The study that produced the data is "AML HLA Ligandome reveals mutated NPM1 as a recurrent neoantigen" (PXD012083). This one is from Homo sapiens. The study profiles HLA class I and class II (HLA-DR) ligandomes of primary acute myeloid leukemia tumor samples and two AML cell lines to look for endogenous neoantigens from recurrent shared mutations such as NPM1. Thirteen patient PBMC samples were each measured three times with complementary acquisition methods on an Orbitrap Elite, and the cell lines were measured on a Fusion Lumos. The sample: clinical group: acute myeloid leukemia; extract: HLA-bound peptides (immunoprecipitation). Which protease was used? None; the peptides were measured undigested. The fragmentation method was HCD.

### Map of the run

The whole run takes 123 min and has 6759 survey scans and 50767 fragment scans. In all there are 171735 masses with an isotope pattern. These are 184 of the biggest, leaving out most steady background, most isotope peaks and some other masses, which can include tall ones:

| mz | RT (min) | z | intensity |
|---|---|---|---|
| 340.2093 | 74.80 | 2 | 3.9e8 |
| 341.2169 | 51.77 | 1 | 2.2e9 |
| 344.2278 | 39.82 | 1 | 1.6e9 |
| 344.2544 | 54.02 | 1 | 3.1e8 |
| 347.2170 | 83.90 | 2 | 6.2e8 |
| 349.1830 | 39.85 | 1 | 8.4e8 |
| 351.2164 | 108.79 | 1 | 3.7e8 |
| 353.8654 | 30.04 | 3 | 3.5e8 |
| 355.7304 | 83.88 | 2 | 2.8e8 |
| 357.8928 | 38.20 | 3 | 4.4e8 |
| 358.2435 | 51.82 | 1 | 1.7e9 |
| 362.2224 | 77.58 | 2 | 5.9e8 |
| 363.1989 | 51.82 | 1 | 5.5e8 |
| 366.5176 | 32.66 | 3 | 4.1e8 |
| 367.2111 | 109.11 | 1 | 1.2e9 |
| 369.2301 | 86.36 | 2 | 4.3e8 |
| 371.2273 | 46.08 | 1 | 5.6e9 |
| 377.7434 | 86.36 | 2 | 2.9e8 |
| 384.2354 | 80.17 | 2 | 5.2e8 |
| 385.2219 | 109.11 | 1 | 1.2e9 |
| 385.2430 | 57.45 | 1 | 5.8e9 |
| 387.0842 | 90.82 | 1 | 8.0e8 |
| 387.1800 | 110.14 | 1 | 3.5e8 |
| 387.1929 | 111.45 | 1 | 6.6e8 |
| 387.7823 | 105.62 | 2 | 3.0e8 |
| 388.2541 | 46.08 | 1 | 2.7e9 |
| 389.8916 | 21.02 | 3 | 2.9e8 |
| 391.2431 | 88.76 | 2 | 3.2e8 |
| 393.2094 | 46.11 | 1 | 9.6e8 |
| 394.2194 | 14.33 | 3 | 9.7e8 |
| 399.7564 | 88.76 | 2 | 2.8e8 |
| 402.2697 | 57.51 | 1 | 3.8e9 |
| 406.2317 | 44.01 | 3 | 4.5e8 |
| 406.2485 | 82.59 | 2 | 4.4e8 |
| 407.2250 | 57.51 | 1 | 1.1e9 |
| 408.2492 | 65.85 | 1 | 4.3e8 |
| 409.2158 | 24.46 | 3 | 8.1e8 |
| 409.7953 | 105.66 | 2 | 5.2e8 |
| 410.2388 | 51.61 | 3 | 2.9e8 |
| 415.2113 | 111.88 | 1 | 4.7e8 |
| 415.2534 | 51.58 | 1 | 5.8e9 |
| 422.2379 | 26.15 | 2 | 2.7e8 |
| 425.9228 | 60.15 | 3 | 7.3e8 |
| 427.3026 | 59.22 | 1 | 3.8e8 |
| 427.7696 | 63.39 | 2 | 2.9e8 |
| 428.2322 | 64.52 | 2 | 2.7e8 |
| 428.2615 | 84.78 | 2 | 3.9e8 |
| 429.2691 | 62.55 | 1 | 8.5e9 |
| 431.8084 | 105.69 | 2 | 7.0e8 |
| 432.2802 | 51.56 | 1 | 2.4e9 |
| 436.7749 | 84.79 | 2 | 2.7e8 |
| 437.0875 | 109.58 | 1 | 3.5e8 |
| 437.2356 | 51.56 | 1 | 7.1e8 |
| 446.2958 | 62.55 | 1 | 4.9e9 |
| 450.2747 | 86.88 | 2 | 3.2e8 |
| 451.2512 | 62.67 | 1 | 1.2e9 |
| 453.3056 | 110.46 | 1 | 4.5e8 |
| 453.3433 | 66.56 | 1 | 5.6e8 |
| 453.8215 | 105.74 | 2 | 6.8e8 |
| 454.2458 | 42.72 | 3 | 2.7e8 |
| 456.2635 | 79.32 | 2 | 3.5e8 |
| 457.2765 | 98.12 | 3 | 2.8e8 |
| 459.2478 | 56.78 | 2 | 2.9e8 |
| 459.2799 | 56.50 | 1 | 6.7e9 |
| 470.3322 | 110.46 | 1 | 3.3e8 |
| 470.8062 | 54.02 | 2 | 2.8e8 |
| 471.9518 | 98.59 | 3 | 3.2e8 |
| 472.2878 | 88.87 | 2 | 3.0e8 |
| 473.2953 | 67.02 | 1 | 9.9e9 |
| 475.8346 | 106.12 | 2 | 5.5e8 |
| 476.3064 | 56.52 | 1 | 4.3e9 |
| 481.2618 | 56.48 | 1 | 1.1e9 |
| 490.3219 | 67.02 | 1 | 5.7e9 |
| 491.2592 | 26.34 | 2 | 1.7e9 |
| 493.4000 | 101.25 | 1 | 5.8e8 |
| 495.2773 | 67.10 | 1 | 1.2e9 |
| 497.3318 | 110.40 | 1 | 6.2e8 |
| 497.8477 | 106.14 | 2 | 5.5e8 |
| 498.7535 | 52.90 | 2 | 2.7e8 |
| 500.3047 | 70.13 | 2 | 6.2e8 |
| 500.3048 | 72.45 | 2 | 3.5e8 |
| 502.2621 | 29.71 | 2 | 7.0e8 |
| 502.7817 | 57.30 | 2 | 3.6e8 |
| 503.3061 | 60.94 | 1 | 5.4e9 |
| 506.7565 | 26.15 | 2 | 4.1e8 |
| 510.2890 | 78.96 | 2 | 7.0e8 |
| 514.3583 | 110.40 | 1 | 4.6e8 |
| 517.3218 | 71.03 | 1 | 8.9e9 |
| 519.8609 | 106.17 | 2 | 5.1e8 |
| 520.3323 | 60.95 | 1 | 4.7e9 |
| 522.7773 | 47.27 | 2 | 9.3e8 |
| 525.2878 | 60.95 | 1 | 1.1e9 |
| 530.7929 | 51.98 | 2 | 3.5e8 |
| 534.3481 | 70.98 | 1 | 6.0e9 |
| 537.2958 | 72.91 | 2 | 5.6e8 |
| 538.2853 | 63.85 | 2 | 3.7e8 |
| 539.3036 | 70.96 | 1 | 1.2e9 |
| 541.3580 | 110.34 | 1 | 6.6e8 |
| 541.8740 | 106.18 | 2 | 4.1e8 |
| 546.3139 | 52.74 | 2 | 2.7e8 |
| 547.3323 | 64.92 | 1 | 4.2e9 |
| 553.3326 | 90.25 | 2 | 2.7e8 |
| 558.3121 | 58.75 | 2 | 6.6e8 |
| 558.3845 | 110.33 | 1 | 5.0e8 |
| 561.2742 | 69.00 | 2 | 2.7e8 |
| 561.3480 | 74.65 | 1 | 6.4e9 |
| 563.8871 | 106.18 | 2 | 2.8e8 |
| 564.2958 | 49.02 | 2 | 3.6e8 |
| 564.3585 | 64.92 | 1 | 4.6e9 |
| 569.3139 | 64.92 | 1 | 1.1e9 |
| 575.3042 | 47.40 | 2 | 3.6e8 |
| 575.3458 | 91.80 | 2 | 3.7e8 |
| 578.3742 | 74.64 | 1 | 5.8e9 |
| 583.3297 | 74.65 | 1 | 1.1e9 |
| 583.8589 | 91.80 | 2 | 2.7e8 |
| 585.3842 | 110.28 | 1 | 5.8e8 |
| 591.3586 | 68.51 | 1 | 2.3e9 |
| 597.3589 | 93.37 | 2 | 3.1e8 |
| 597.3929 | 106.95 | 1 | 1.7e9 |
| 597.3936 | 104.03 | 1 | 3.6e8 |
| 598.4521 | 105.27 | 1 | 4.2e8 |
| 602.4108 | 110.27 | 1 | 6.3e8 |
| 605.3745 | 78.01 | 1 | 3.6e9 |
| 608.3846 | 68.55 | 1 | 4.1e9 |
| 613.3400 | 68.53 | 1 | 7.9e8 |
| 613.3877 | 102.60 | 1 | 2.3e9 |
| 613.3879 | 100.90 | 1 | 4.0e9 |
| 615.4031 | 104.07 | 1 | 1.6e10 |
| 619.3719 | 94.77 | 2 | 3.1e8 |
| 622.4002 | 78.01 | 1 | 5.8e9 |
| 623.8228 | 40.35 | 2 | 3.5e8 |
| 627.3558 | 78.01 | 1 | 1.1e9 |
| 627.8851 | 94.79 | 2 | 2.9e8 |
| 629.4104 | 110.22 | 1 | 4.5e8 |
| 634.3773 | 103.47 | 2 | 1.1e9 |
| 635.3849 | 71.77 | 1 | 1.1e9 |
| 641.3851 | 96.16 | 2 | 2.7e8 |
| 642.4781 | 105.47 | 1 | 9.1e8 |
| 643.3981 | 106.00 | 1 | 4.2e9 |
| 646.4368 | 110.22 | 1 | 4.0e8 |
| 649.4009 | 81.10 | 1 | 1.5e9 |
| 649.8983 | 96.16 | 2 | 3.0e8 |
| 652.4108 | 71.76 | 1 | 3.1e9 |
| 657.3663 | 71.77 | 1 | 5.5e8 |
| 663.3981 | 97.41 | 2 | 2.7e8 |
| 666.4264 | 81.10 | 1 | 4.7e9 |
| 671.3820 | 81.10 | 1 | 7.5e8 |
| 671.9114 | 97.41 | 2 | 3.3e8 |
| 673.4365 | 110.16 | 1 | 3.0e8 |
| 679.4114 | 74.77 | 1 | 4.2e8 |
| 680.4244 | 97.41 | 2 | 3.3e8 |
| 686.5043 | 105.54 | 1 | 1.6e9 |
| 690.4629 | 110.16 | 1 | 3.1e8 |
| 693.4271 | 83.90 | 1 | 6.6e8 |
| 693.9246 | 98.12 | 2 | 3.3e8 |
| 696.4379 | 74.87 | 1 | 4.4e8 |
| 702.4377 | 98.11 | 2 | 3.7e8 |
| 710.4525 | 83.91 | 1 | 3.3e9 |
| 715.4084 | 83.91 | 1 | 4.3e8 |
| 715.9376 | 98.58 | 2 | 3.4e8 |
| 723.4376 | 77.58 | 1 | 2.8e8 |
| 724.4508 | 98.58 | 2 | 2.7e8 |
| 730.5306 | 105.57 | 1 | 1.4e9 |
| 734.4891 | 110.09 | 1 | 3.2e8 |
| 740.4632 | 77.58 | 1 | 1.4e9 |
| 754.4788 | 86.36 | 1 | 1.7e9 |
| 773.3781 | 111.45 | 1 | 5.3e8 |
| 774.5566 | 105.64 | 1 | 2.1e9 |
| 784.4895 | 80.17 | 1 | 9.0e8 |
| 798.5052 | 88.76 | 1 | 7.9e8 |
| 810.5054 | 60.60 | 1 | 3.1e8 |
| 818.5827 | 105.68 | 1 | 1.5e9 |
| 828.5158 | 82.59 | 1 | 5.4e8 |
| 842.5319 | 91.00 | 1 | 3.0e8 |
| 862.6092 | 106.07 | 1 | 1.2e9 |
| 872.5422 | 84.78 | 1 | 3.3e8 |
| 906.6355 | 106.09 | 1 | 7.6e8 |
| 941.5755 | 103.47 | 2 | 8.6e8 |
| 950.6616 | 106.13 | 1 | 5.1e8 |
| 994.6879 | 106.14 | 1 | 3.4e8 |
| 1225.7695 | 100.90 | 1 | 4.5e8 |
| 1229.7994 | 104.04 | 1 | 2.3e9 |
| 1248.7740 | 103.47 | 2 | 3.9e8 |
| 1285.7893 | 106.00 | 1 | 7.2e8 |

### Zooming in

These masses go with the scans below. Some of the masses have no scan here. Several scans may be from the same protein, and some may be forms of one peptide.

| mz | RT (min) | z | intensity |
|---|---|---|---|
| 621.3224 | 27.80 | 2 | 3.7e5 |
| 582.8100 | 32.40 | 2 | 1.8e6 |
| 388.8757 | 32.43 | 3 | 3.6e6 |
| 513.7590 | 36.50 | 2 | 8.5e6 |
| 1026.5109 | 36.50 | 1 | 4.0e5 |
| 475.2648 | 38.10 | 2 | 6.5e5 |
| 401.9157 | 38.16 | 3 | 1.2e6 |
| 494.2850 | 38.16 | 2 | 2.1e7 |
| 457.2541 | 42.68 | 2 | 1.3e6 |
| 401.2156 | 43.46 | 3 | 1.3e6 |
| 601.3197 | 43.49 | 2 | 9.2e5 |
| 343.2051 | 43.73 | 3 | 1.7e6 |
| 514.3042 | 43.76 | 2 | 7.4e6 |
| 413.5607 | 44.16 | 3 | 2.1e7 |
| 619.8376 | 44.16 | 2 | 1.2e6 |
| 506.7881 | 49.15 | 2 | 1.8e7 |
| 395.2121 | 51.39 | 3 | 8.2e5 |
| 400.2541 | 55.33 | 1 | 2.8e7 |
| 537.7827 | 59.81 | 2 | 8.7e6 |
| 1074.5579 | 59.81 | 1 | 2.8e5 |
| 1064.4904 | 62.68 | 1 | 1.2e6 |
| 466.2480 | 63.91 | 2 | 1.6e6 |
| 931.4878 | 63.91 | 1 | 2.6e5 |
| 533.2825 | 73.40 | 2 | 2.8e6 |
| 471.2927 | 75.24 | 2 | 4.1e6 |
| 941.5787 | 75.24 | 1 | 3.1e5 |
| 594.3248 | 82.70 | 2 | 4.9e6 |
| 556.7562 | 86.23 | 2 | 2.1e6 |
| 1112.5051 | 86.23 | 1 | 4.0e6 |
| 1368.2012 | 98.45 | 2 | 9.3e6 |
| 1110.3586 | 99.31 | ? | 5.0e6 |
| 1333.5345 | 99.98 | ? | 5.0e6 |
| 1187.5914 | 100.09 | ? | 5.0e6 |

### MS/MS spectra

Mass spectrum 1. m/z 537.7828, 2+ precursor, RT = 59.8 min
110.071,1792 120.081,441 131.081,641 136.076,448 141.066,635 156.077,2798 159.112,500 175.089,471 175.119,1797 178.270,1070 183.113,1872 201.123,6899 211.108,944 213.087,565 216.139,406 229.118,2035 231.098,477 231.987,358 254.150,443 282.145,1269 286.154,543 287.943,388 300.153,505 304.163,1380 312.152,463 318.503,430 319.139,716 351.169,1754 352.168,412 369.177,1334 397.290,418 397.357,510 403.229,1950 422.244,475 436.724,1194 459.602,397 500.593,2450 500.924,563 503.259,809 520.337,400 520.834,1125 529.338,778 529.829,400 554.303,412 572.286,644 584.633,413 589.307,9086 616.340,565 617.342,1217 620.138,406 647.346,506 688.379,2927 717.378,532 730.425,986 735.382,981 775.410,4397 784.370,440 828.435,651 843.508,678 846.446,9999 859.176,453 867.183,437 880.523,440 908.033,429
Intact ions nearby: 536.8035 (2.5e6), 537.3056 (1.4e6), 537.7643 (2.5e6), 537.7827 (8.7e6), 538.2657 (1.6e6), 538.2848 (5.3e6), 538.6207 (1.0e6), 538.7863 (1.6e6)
Annotation:
175.119 y1
201.123 a2
211.108 b2-H2O
229.118 b2
282.145 b3-H2O
286.154 y2-H2O
300.153 b3
304.163 y2
369.177 b4-H2O
403.229 y3
572.286 y4-NH3
589.307 y4
688.379 y5
775.410 y6
828.435 y7-H2O
846.446 y7
Hits:
#1 EVASVWVER (prob. 0.99)

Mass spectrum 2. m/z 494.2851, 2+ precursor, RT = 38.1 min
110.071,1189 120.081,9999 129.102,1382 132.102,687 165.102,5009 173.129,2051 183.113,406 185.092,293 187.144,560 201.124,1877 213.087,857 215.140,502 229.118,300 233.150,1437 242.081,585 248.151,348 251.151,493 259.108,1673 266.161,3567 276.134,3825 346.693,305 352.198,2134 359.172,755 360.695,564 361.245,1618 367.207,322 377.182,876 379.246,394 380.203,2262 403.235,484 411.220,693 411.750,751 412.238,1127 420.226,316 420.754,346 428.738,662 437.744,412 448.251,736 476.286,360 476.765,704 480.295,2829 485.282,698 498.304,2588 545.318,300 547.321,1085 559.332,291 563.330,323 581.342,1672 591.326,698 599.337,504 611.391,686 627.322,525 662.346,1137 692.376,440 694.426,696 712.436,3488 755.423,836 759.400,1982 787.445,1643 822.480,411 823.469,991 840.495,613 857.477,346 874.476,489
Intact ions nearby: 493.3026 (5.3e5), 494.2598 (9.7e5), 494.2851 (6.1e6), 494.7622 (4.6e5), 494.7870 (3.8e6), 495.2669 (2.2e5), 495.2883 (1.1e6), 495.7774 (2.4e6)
Annotation:
110.071 H immonium
120.081 F immonium
132.102 y1
215.140 y2-H2O
233.150 y2
251.151 int IH
259.108 b2-NH3
266.161 int HK
276.134 b2
352.198 int TIH
359.172 b3-H2O
361.245 y3
367.207 int HKT
377.182 b3
379.246 int IHK
411.750 y7-H2O²⁺
412.238 y7-NH3²⁺
420.226 b7-NH3²⁺
420.754 y7²⁺
428.738 b7²⁺
480.295 y4-H2O
485.282 parent-H2O²⁺
498.304 y4
611.391 y5
627.322 b5
694.426 y6-H2O
712.436 y6
755.423 b6
822.480 y7-H2O
823.469 y7-NH3
840.495 y7
Hits:
#1 FQTIHKTI (prob. 0.99)

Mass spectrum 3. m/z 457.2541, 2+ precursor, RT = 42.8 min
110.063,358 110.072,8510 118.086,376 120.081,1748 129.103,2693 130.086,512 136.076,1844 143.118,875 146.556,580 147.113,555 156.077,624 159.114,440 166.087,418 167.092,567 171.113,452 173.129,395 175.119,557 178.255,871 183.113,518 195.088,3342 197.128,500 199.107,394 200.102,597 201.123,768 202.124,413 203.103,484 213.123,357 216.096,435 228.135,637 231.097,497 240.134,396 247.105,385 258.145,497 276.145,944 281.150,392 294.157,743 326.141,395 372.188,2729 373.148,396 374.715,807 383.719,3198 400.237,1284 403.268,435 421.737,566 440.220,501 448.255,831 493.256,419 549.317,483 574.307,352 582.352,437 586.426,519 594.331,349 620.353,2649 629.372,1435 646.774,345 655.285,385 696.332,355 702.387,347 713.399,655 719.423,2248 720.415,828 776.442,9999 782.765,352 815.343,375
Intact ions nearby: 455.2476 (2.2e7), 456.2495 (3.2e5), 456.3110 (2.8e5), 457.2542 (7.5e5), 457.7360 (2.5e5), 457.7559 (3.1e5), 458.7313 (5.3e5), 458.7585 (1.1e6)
Annotation:
110.072 H immonium
120.081 F immonium
143.118 int VA-CO
166.087 y1
167.092 a2
171.113 int VA
195.088 b2
200.102 int AQ
228.135 int QV
276.145 b3-H2O
294.157 b3
374.715 b7²⁺
448.255 parent-H2O²⁺
493.256 b5
549.317 y4
574.307 b6-H2O
620.353 y5
719.423 y6
776.442 y7
Hits:
#1 HGVAQVRF (prob. 0.99)

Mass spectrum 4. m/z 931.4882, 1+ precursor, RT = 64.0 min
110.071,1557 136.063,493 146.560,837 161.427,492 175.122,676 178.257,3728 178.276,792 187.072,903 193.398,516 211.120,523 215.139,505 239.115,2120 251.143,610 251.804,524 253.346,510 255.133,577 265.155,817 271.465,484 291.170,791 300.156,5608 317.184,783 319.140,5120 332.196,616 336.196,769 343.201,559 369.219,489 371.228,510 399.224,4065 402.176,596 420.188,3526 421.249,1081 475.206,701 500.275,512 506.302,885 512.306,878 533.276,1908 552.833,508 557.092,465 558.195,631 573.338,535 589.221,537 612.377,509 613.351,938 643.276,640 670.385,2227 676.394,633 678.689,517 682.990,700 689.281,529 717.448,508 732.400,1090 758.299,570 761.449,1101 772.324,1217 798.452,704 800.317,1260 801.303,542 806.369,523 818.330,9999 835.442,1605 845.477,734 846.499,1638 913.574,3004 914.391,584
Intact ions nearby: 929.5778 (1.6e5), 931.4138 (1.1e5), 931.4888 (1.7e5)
Annotation:
110.071 H immonium
187.072 b2
300.156 b3
319.140 y2
371.228 a4
399.224 b4
402.176 y3-H2O
420.188 y3
512.306 b5
533.276 y4
613.351 b6
732.400 b7-H2O
798.452 y7-H2O
Hits:
#1 DALVITHY (prob. 0.98)

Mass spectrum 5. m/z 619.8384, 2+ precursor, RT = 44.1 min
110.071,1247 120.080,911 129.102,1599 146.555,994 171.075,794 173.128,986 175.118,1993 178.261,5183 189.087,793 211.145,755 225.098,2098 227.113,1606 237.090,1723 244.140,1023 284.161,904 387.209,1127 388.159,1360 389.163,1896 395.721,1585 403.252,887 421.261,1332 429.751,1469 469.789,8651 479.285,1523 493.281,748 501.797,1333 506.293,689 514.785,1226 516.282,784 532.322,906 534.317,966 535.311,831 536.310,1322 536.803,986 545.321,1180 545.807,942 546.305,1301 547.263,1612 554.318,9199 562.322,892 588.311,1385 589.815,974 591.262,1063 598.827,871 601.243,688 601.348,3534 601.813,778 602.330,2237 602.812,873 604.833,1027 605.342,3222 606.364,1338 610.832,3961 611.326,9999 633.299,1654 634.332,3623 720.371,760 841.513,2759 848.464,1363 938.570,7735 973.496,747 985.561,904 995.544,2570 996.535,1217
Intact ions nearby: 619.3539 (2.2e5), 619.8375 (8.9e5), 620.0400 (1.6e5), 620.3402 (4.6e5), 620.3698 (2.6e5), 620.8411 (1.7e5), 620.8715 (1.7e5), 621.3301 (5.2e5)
Annotation:
120.080 F immonium
227.113 b2-NH3
237.090 y2
244.140 b2
387.209 b6-NH3²⁺
395.721 b6²⁺
493.281 b8-NH3²⁺
501.797 b8²⁺
536.310 b9-H2O²⁺
536.803 b9-NH3²⁺
545.321 b9²⁺
588.311 y5-NH3
605.342 y5
610.832 parent-H2O²⁺
611.326 parent-NH3²⁺
634.332 b5
720.371 y6
848.464 y7
985.561 b8-NH3
995.544 y8
Hits:
#1 SRFKDRIVSM (prob. 0.99)

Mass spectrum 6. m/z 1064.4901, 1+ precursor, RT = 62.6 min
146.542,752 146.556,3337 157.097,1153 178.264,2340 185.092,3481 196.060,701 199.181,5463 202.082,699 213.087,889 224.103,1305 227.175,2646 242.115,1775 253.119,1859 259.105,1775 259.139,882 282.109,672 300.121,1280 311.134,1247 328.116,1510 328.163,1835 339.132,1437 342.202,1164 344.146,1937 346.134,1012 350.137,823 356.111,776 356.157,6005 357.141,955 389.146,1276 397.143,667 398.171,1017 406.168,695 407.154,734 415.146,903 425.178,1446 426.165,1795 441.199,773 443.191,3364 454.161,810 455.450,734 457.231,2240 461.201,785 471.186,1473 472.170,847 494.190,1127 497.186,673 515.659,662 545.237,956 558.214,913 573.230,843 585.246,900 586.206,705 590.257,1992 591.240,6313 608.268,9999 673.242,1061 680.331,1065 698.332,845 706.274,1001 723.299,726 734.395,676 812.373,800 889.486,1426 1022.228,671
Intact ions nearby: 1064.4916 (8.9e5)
Annotation:
199.181 a2
224.103 int PSG-H2O
227.175 b2
242.115 int PSG
253.119 y2
259.105 int SGN
282.109 int DPS-H2O
300.121 int DPS
328.116 int DDP
342.202 b3
344.146 int IDD
346.134 int SGNS
356.157 int PSGN
357.141 int DPSG
415.146 int DDPS
441.199 int IDDP
443.191 int PSGNS
457.231 b4
494.190 y5-NH3
590.257 y6-H2O
591.240 y6-NH3
608.268 y6
680.331 b7-H2O
698.332 b7
706.274 y7-NH3
723.299 y7
812.373 b8
Hits:
#1 IIDDPSGNSF (prob. 0.99)

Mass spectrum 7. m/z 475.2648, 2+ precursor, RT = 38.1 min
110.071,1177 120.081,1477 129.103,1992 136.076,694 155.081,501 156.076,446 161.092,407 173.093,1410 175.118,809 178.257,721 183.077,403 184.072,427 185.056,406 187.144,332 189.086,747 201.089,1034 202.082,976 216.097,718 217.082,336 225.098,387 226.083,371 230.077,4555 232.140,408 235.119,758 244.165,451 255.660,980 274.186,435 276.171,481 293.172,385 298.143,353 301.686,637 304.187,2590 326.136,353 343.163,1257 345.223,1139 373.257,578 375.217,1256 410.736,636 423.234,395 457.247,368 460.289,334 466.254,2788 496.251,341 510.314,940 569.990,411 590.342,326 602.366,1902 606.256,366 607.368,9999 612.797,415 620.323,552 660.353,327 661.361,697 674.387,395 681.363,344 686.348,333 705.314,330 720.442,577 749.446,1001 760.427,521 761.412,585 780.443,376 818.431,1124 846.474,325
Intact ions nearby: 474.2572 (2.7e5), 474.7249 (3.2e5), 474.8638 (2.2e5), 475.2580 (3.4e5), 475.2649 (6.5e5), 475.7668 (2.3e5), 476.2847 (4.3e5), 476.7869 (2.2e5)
Annotation:
110.071 H immonium
175.118 y1
202.082 a2
230.077 b2
235.119 int PH
255.660 y4²⁺
274.186 y2
304.187 y5²⁺
326.136 b3-NH3
343.163 b3
373.257 y3
466.254 parent-H2O²⁺
510.314 y4
590.342 y5-NH3
607.368 y5
720.442 y6
Hits:
#1 NDIPHVVR (prob. 0.95)

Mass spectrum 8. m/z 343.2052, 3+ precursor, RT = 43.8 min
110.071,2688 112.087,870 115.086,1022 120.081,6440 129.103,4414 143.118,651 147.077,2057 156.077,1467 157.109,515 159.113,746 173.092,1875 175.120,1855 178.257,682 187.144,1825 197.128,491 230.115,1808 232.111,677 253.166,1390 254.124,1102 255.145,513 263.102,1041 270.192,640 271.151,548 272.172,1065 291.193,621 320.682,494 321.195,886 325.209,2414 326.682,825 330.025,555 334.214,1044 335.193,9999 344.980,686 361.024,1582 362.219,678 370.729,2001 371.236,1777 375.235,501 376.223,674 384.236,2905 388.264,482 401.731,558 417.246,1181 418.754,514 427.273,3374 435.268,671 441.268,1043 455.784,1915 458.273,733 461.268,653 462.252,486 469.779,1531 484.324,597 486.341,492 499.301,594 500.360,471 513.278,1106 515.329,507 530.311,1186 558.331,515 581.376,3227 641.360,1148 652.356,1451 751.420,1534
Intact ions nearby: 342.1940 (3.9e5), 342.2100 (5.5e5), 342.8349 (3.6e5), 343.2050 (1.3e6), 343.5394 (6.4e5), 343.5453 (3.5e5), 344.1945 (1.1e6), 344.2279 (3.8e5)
Annotation:
112.087 R-NH3 immonium
147.077 y2
254.124 b2-NH3
271.151 b2
326.682 b5-NH3²⁺
335.193 b5²⁺
384.236 b3
441.268 b7²⁺
461.268 b8-NH3²⁺
469.779 b8²⁺
513.278 b4
515.329 y5
652.356 b5-NH3
751.420 b6-NH3
Hits:
#1 NRIERVLGA (prob. 0.99)

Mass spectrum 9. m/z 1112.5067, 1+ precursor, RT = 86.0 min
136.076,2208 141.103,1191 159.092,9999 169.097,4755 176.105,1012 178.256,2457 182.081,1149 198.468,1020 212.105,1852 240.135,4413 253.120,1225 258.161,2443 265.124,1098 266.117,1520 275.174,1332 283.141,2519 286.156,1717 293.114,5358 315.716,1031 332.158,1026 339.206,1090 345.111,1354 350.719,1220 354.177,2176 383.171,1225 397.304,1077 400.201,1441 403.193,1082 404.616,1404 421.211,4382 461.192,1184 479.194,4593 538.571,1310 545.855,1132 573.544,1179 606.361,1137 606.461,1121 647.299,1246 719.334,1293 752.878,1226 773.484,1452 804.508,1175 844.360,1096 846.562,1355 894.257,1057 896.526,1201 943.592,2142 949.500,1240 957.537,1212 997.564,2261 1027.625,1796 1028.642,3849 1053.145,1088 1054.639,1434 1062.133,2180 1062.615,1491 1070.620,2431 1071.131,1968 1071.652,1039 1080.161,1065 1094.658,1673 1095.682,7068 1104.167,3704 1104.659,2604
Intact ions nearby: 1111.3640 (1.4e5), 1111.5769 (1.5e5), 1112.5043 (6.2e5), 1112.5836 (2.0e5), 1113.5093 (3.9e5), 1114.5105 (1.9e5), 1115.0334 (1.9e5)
Annotation:
136.076 Y immonium
159.092 W immonium
182.081 y1
240.135 int PAA
253.120 y2
283.141 int NPA
293.114 b2
354.177 int NPAA
400.201 int WVN
421.211 y4
479.194 b3
Hits:
#1 YEWVNPAAY (prob. 0.98)

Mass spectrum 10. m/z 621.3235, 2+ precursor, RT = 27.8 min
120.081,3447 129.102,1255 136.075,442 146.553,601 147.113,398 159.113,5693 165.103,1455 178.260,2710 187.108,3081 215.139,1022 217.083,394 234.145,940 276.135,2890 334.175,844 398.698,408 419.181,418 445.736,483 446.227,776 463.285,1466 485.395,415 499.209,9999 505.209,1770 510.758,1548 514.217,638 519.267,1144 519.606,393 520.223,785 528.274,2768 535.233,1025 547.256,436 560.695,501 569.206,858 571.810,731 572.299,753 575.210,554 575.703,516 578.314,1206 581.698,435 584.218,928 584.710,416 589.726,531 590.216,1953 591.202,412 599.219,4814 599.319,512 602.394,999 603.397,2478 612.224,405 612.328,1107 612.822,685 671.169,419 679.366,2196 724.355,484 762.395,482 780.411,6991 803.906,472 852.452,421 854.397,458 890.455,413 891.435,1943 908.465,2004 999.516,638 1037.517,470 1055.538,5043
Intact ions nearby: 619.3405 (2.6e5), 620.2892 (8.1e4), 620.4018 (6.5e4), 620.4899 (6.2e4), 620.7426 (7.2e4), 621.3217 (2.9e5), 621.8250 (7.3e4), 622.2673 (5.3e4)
Annotation:
120.081 F immonium
129.102 y1-H2O
147.113 y1
159.113 a2
187.108 b2
217.083 int TD
234.145 y2
276.135 int FQ
334.175 b3
445.736 y8-H2O²⁺
446.227 y8-NH3²⁺
463.285 y4
519.267 y9-H2O²⁺
528.274 y9²⁺
578.314 y5
679.366 y6
762.395 y7-H2O
780.411 y7
890.455 y8-H2O
891.435 y8-NH3
908.465 y8
1037.517 y9-H2O
1055.538 y9
Hits:
#1 SVFQTTDTKSK (prob. 0.99)

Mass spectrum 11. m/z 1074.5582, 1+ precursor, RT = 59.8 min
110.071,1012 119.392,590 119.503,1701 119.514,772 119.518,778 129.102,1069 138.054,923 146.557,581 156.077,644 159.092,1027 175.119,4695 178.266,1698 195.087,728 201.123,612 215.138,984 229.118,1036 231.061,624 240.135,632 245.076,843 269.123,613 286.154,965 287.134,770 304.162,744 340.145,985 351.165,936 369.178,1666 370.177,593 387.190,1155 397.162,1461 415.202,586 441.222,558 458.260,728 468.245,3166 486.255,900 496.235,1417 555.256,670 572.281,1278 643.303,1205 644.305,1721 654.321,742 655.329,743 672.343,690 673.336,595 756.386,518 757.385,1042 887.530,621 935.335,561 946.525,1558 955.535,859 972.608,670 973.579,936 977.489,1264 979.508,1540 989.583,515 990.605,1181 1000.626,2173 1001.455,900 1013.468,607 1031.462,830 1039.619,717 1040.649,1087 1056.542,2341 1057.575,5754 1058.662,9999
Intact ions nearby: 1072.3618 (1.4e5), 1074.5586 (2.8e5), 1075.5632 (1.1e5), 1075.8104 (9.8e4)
The same neutral mass as scan 1, at another charge and at about the same time. Recurring here: scan 1's b2, y1 and y2.
Annotation:
159.092 W immonium
175.119 y1
201.123 a2
229.118 b2
304.162 y2
369.178 b4-H2O
387.190 b4
458.260 a5
468.245 b5-H2O
486.255 b5
572.281 y4-NH3
654.321 b6-H2O
672.343 b6
1056.542 parent-H2O
Hits:
#1 EVASVWVER (prob. 0.99)

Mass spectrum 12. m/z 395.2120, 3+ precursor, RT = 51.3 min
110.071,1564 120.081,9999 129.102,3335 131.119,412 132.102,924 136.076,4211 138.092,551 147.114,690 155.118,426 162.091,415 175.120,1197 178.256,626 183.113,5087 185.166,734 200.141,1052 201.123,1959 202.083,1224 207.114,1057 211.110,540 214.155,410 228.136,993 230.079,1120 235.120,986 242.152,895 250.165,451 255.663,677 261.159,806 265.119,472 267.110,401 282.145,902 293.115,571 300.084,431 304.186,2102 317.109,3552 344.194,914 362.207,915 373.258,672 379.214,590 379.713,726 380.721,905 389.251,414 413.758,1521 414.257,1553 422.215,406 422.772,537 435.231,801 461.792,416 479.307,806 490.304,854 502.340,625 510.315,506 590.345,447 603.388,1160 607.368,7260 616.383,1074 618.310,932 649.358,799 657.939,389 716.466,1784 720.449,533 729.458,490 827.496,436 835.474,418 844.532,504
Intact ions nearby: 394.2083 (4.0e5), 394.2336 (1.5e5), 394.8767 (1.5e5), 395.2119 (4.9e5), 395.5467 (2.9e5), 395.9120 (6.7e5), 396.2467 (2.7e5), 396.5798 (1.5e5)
Relative to scan 7, this peptide measures about 234.10 Da heavier. The peaks in common include that scan's y1, y3, y4, y4²⁺, y5, y5²⁺ and y6.
Annotation:
110.071 H immonium
120.081 F immonium
175.120 y1
207.114 a2
255.663 y4²⁺
304.186 y5²⁺
317.109 int SND
373.258 y3
510.315 y4
590.345 y5-NH3
607.368 y5
720.449 y6
835.474 y7
Hits:
#1 FSNDIPHVVR (prob. 0.99)

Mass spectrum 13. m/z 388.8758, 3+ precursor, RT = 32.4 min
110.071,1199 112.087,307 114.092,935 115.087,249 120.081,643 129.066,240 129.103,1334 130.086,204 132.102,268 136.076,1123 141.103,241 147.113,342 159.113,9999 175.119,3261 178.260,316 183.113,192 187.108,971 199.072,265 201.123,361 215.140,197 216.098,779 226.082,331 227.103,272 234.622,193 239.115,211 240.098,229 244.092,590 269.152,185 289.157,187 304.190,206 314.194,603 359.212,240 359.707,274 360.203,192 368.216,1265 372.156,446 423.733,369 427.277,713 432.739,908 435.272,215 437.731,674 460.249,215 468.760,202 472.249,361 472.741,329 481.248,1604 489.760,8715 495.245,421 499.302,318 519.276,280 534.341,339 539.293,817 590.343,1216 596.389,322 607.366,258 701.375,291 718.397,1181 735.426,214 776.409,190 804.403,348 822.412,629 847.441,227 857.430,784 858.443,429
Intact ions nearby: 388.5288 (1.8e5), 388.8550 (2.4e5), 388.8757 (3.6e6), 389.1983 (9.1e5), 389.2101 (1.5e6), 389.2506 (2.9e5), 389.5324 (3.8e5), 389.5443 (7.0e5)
Annotation:
112.087 R-NH3 immonium
136.076 Y immonium
159.113 a2
175.119 y1
187.108 b2
216.098 int NE-CO
226.082 int NE-H2O
244.092 int NE
304.190 y4²⁺
314.194 y2-NH3
359.707 y5-NH3²⁺
368.216 y5²⁺
423.733 y6-H2O²⁺
427.277 y3-NH3
432.739 y6²⁺
481.248 y7-NH3²⁺
489.760 y7²⁺
539.293 y8²⁺
590.343 y4-NH3
607.366 y4
718.397 y5-NH3
735.426 y5
847.441 y6-NH3
Hits:
#1 SVNEQYIRR (prob. 0.99)

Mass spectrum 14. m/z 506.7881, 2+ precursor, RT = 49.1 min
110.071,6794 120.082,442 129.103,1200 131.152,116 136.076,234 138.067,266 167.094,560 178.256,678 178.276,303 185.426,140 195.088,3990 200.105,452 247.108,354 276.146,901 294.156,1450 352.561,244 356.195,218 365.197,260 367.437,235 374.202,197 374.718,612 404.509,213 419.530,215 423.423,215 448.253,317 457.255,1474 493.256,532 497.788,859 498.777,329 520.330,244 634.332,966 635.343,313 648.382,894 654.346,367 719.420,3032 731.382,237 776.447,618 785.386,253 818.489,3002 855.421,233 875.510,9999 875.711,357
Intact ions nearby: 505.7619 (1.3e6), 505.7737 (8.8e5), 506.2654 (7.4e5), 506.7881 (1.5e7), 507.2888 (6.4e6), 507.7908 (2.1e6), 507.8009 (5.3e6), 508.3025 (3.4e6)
Against scan 3, this peptide measures about 99.07 Da heavier. Recurring here: that scan's b2, b3, b5 and b7²⁺. Moved by the same mass: that scan's y4 to 648.382 (y5 here), y5 to 719.420 (y6 here), y6 to 818.489 (y7 here), y7 to 875.510 (y8 here).
Annotation:
110.071 H immonium
120.082 F immonium
167.094 a2
195.088 b2
200.105 int AQ
276.146 b3-H2O
294.156 b3
356.195 int GVAQ
365.197 b4
374.718 b7²⁺
448.253 b8²⁺
493.256 b5
497.788 parent-H2O²⁺
520.330 y4
648.382 y5
719.420 y6
818.489 y7
875.510 y8
Hits:
#1 HGVAQVRFV (prob. 0.99)

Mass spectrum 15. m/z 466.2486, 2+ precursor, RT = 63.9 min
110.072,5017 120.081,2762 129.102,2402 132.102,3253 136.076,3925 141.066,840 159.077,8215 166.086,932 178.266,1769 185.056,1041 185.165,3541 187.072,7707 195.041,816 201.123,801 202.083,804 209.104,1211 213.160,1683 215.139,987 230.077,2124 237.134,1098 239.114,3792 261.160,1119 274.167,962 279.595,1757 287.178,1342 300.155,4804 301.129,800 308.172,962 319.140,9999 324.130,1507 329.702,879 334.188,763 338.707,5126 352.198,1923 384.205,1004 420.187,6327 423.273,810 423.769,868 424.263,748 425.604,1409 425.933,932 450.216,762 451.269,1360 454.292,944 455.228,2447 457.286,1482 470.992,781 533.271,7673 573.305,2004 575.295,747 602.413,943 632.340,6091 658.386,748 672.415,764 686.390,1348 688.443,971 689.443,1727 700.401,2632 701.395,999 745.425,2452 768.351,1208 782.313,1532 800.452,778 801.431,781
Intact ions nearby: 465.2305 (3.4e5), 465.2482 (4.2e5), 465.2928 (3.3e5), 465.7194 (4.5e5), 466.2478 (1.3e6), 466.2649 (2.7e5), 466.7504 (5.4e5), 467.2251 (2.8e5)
Same neutral mass as scan 4, in a different charge state and at about the same time. Shared peaks include scan 4's b2, b3, y2, y3 and y4.
Annotation:
110.072 H immonium
136.076 Y immonium
159.077 a2
185.165 int LV-CO
187.072 b2
213.160 int LV
215.139 int IT
239.114 int TH
300.155 b3
301.129 y2-H2O
319.140 y2
334.188 int ITH-H2O
352.198 int ITH
420.187 y3
451.269 int VITH
533.271 y4
632.340 y5
745.425 y6
Hits:
#1 DALVITHY (prob. 0.99)

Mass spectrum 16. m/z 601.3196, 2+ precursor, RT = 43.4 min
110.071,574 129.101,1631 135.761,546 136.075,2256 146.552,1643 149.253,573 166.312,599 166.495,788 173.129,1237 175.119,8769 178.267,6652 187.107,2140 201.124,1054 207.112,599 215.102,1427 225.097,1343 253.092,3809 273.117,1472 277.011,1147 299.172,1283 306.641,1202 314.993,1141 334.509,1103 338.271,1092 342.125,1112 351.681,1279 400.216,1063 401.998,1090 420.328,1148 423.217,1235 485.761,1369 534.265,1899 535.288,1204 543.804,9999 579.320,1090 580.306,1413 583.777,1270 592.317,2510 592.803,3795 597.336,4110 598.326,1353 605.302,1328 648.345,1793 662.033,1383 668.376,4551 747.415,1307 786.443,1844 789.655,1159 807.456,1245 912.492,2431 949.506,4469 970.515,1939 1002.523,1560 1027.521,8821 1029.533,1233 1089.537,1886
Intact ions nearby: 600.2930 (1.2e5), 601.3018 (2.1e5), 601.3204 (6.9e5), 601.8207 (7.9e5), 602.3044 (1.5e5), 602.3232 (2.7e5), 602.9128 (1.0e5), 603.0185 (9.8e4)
Annotation:
136.075 Y immonium
175.119 y1
187.107 a2
215.102 b2
273.117 y2-NH3
299.172 y5²⁺
351.681 b6²⁺
485.761 y8-NH3²⁺
534.265 b4
535.288 y9-NH3²⁺
543.804 y9²⁺
579.320 y5-H2O
580.306 y5-NH3
592.317 parent-H2O²⁺
592.803 parent-NH3²⁺
597.336 y5
605.302 b5
668.376 y6
807.456 y7-NH3
912.492 b8
970.515 y8-NH3
1027.521 b9
Hits:
#1 DVYRAPPIDR (prob. 0.99)

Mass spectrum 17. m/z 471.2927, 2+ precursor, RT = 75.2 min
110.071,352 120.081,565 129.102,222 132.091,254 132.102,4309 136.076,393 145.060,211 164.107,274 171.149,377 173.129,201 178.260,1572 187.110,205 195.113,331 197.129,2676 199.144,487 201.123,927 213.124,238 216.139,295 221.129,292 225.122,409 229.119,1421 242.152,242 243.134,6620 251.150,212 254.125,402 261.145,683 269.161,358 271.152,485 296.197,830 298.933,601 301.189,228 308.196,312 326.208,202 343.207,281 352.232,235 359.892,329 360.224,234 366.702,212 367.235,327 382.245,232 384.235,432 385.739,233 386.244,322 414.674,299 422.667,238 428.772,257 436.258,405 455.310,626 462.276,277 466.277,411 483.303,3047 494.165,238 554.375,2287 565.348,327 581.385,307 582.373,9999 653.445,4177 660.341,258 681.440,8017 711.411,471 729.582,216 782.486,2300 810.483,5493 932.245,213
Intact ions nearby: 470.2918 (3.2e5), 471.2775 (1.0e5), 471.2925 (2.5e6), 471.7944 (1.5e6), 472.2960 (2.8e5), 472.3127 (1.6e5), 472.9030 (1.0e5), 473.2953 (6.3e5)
Annotation:
132.102 y1
171.149 int VV-CO
199.144 int VV
201.123 int VE-CO
229.119 int VE
243.134 y2-H2O
254.125 b2-NH3
261.145 y2
271.152 b2
384.235 b3
455.310 a4
466.277 b4-NH3
483.303 b4
554.375 a5
565.348 b5-NH3
582.373 b5
653.445 a6
681.440 b6
782.486 a7
810.483 b7
Hits:
#1 NRLVVVEL (prob. 0.99)

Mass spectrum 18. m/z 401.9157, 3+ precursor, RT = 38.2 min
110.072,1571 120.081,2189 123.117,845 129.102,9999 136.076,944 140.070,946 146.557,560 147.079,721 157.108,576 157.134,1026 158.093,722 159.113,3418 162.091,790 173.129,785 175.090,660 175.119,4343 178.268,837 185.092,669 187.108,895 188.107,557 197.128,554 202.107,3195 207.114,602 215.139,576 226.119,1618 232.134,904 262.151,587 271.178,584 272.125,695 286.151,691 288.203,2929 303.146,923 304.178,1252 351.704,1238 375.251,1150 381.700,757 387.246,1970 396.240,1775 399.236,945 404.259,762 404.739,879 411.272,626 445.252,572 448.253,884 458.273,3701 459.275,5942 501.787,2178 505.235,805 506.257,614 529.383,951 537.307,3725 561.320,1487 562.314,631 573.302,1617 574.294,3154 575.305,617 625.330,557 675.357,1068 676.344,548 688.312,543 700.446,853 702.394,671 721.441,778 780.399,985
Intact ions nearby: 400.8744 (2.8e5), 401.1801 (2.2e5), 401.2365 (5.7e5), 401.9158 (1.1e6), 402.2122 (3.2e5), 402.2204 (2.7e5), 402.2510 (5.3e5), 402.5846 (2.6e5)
Annotation:
120.081 F immonium
157.108 y1-H2O
158.093 y1-NH3
175.119 y1
271.178 y2-NH3
288.203 y2
304.178 b2
375.251 a3
396.240 parent-NH3³⁺
529.383 y4
561.320 b5
675.357 b6
700.446 y6
Hits:
#1 RFVTGNKILR (prob. 0.99)

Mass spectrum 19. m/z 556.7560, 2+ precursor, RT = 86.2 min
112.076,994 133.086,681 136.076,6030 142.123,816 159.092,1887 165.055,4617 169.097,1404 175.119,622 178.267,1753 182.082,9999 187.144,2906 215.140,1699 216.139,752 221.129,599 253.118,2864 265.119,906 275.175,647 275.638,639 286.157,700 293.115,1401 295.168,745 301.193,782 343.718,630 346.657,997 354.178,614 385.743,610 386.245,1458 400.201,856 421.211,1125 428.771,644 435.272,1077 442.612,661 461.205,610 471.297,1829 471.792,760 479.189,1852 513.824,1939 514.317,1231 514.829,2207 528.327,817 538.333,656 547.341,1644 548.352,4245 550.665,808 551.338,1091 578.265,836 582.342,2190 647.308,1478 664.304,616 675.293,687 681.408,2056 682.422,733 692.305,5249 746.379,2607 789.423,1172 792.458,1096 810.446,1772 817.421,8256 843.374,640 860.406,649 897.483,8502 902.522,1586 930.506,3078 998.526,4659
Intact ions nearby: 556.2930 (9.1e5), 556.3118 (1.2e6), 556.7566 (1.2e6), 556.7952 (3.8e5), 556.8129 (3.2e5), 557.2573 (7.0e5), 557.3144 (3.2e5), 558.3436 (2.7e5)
The same neutral mass as scan 9, at another charge and at about the same time. Recurring here: that scan's b2, b3, y1, y2 and y4.
Annotation:
136.076 Y immonium
159.092 W immonium
182.082 y1
253.118 y2
265.119 a2
293.115 b2
354.178 int NPAA
400.201 int WVN
421.211 y4
479.189 b3
578.265 b4
692.305 b5
843.374 b7-NH3
860.406 b7
Hits:
#1 YEWVNPAAY (prob. 0.99)

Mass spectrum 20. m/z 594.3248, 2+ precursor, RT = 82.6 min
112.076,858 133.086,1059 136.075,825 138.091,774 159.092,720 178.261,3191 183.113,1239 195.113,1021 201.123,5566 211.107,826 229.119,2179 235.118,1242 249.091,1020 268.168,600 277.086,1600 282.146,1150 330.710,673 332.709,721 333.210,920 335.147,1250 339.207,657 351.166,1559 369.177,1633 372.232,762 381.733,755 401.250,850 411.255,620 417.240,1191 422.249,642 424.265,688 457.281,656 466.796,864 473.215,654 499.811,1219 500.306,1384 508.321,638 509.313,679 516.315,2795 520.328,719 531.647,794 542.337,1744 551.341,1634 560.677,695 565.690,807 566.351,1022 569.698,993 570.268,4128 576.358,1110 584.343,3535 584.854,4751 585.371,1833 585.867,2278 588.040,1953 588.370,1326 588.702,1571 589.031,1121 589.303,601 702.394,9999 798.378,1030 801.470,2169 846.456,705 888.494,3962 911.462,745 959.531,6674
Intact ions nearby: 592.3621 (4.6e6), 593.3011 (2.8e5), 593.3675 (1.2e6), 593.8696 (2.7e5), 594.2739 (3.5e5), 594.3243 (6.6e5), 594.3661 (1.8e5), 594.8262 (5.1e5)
Compared with scan 1, this peptide measures about 113.08 Da heavier. Shared peaks include that scan's b2. Shifted by that mass: that scan's y3 to 516.315 (y4 here), y4 to 702.394 (y5 here), y6 to 888.494 (y7 here), y7 to 959.531 (y8 here).
Annotation:
159.092 W immonium
201.123 a2
211.107 b2-H2O
229.119 b2
282.146 b3-H2O
369.177 b4-H2O
516.315 y4
702.394 y5
888.494 y7
959.531 y8
Hits:
#1 EVASVWVERI (prob. 0.99)

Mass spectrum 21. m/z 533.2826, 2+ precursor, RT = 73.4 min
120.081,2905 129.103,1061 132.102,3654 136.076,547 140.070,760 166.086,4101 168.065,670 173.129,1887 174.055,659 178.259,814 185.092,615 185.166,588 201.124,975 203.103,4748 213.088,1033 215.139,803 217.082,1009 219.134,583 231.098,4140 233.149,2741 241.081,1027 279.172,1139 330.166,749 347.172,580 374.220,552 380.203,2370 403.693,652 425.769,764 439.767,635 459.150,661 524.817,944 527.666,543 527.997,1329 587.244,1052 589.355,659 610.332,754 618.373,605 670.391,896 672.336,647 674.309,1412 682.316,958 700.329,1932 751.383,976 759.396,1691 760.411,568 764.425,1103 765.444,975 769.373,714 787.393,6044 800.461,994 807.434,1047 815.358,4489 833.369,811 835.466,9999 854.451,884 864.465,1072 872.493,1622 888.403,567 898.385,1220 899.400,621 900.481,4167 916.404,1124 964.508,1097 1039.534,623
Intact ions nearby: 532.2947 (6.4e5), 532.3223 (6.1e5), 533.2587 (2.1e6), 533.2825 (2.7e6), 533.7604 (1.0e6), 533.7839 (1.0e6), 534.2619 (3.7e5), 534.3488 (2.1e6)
Annotation:
120.081 F immonium
166.086 y1
173.129 int SL-CO
201.124 int SL
203.103 a2
213.088 b2-H2O
231.098 b2
279.172 y2
674.309 b6
759.396 a7
764.425 y6
769.373 b7-H2O
787.393 b7
835.466 y7
900.481 b8
964.508 y8
Hits:
#1 TEAERSLLF (prob. 0.99)

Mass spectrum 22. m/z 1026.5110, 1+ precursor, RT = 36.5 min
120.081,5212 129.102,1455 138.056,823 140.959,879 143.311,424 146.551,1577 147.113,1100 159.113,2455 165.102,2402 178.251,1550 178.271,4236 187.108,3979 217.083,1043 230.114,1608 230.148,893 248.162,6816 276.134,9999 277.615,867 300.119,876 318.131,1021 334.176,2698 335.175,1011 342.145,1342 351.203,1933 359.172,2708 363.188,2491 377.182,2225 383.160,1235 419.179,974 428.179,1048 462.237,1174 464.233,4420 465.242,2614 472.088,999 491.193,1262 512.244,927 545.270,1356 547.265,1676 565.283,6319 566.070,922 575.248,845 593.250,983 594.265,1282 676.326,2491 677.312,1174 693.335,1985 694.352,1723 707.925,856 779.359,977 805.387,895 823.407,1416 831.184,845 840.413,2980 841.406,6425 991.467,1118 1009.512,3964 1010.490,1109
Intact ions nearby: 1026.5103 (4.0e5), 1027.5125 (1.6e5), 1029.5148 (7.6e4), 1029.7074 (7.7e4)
Relative to scan 10, this peptide measures about 215.13 Da lighter. Recurring here: that scan's b2, b3 and y1. Shifted by that mass: that scan's y4 to 248.162 (y2 here), y5 to 363.188 (y3 here), y6 to 464.233 (y4 here), y7 to 565.283 (y5 here), y8 to 693.335 (y6 here).
Annotation:
120.081 F immonium
129.102 y1-H2O
147.113 y1
159.113 a2
187.108 b2
217.083 int TD
230.114 int QT
230.148 y2-H2O
248.162 y2
276.134 int FQ
300.119 int TTD-H2O
318.131 int TTD
334.176 b3
359.172 int FQT-H2O
363.188 y3
377.182 int FQT
419.179 int TTDT
462.237 b4
464.233 y4
545.270 b5-H2O
547.265 y5-H2O
565.283 y5
676.326 y6-NH3
693.335 y6
779.359 b7
840.413 y7
Hits:
#1 SVFQTTDTK (prob. 0.99)

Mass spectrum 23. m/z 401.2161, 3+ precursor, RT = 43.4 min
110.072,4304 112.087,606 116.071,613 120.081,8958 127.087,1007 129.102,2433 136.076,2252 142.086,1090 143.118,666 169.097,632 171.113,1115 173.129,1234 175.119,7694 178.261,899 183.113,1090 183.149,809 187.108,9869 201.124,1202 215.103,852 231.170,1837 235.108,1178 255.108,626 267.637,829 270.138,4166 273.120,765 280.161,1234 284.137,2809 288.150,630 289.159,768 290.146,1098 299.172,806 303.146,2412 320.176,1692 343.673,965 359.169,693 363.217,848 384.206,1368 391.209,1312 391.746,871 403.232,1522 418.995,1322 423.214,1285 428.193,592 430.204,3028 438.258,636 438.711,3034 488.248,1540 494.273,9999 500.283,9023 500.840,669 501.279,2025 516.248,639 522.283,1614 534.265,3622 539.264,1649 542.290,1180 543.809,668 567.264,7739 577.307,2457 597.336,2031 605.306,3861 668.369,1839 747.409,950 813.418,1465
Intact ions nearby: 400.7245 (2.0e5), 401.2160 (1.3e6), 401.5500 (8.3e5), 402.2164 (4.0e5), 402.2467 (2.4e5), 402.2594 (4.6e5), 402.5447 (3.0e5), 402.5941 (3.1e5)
The same neutral mass as scan 16, at another charge and at about the same time. Recurring here: scan 16's b2, b4, b5, y1, y5, y5²⁺, y6 and y9²⁺.
Annotation:
112.087 R-NH3 immonium
136.076 Y immonium
169.097 int AP
175.119 y1
187.108 a2
215.103 b2
267.637 b4²⁺
273.120 y2-NH3
290.146 y2
299.172 y5²⁺
391.209 int YRA
403.232 y3
494.273 y8²⁺
500.283 y4
534.265 b4
543.809 y9²⁺
577.307 a5
597.336 y5
605.306 b5
668.369 y6
Hits:
#1 DVYRAPPIDR (prob. 0.99)

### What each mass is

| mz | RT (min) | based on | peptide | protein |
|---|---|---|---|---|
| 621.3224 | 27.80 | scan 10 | SVFQTTDTKSK | SCOC |
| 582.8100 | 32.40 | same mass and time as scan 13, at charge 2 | SVNEQYIRR | SRPK1 |
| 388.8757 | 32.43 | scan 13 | SVNEQYIRR | SRPK1 |
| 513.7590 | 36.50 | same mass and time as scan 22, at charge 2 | SVFQTTDTK | SCOC |
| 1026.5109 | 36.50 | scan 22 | SVFQTTDTK | SCOC |
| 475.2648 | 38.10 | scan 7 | NDIPHVVR | WDR36 |
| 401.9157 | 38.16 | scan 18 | RFVTGNKILR | RPS13 |
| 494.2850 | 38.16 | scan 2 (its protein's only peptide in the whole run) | FQTIHKTI | LSM12 (rests on one peptide) |
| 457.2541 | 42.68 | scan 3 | HGVAQVRF | RPS13 |
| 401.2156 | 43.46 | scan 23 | DVYRAPPIDR | EIF4B |
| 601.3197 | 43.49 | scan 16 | DVYRAPPIDR | EIF4B |
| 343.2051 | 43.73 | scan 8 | NRIERVLGA | NPEPPS |
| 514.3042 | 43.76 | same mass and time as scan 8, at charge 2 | NRIERVLGA | NPEPPS |
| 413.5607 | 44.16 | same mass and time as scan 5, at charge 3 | SRFKDRIVSM | STAG2 |
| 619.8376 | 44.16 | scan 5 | SRFKDRIVSM | STAG2 |
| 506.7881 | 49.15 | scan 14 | HGVAQVRFV | RPS13 |
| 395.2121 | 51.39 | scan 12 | FSNDIPHVVR | WDR36 |
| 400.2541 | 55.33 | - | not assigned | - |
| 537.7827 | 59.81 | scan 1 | EVASVWVER | SAAL1 |
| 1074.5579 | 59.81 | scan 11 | EVASVWVER | SAAL1 |
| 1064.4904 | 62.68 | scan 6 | IIDDPSGNSF | ZPR1 |
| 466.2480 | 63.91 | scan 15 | DALVITHY | ZPR1 |
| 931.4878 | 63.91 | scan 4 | DALVITHY | ZPR1 |
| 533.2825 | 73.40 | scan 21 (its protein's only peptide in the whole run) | TEAERSLLF | USP1 (rests on one peptide) |
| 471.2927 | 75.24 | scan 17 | NRLVVVEL | HECTD1 |
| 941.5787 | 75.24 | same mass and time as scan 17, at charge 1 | NRLVVVEL | HECTD1 |
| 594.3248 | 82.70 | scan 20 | EVASVWVERI | SAAL1 |
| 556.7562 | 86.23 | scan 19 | YEWVNPAAY | HECTD1 |
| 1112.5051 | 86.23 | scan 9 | YEWVNPAAY | HECTD1 |
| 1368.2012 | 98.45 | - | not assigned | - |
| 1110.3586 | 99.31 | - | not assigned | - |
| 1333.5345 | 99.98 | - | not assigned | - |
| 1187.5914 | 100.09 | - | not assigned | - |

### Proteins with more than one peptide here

- Scans 1, 11 and 20: 2 peptides of Protein SAAL1 (SAAL1, Q96ER3). These scans cover residues 168-177 of its 474 residues.
- Scans 3, 14 and 18: 3 peptides of Small ribosomal subunit protein uS15 (RPS13, P62277). These scans cover residues 58-73 of its 151 residues.
- Scans 4, 6 and 15: 2 peptides of Zinc finger protein ZPR1 (ZPR1, O75312). These scans cover residues 195-204 and 215-222 of its 459 residues.
- Scans 7 and 12: 2 peptides of WD repeat-containing protein 36 (WDR36, Q8NI36). These scans cover residues 23-32 of its 895 residues.
- Scans 9, 17 and 19: 2 peptides of E3 ubiquitin-protein ligase HECTD1 (HECTD1, Q9ULT8). These scans cover residues 104-111 and 1088-1096 of its 2610 residues.
- Scans 10 and 22: 2 peptides of Short coiled-coil protein (SCOC, Q9UIL1). These scans cover residues 147-157 of its 159 residues.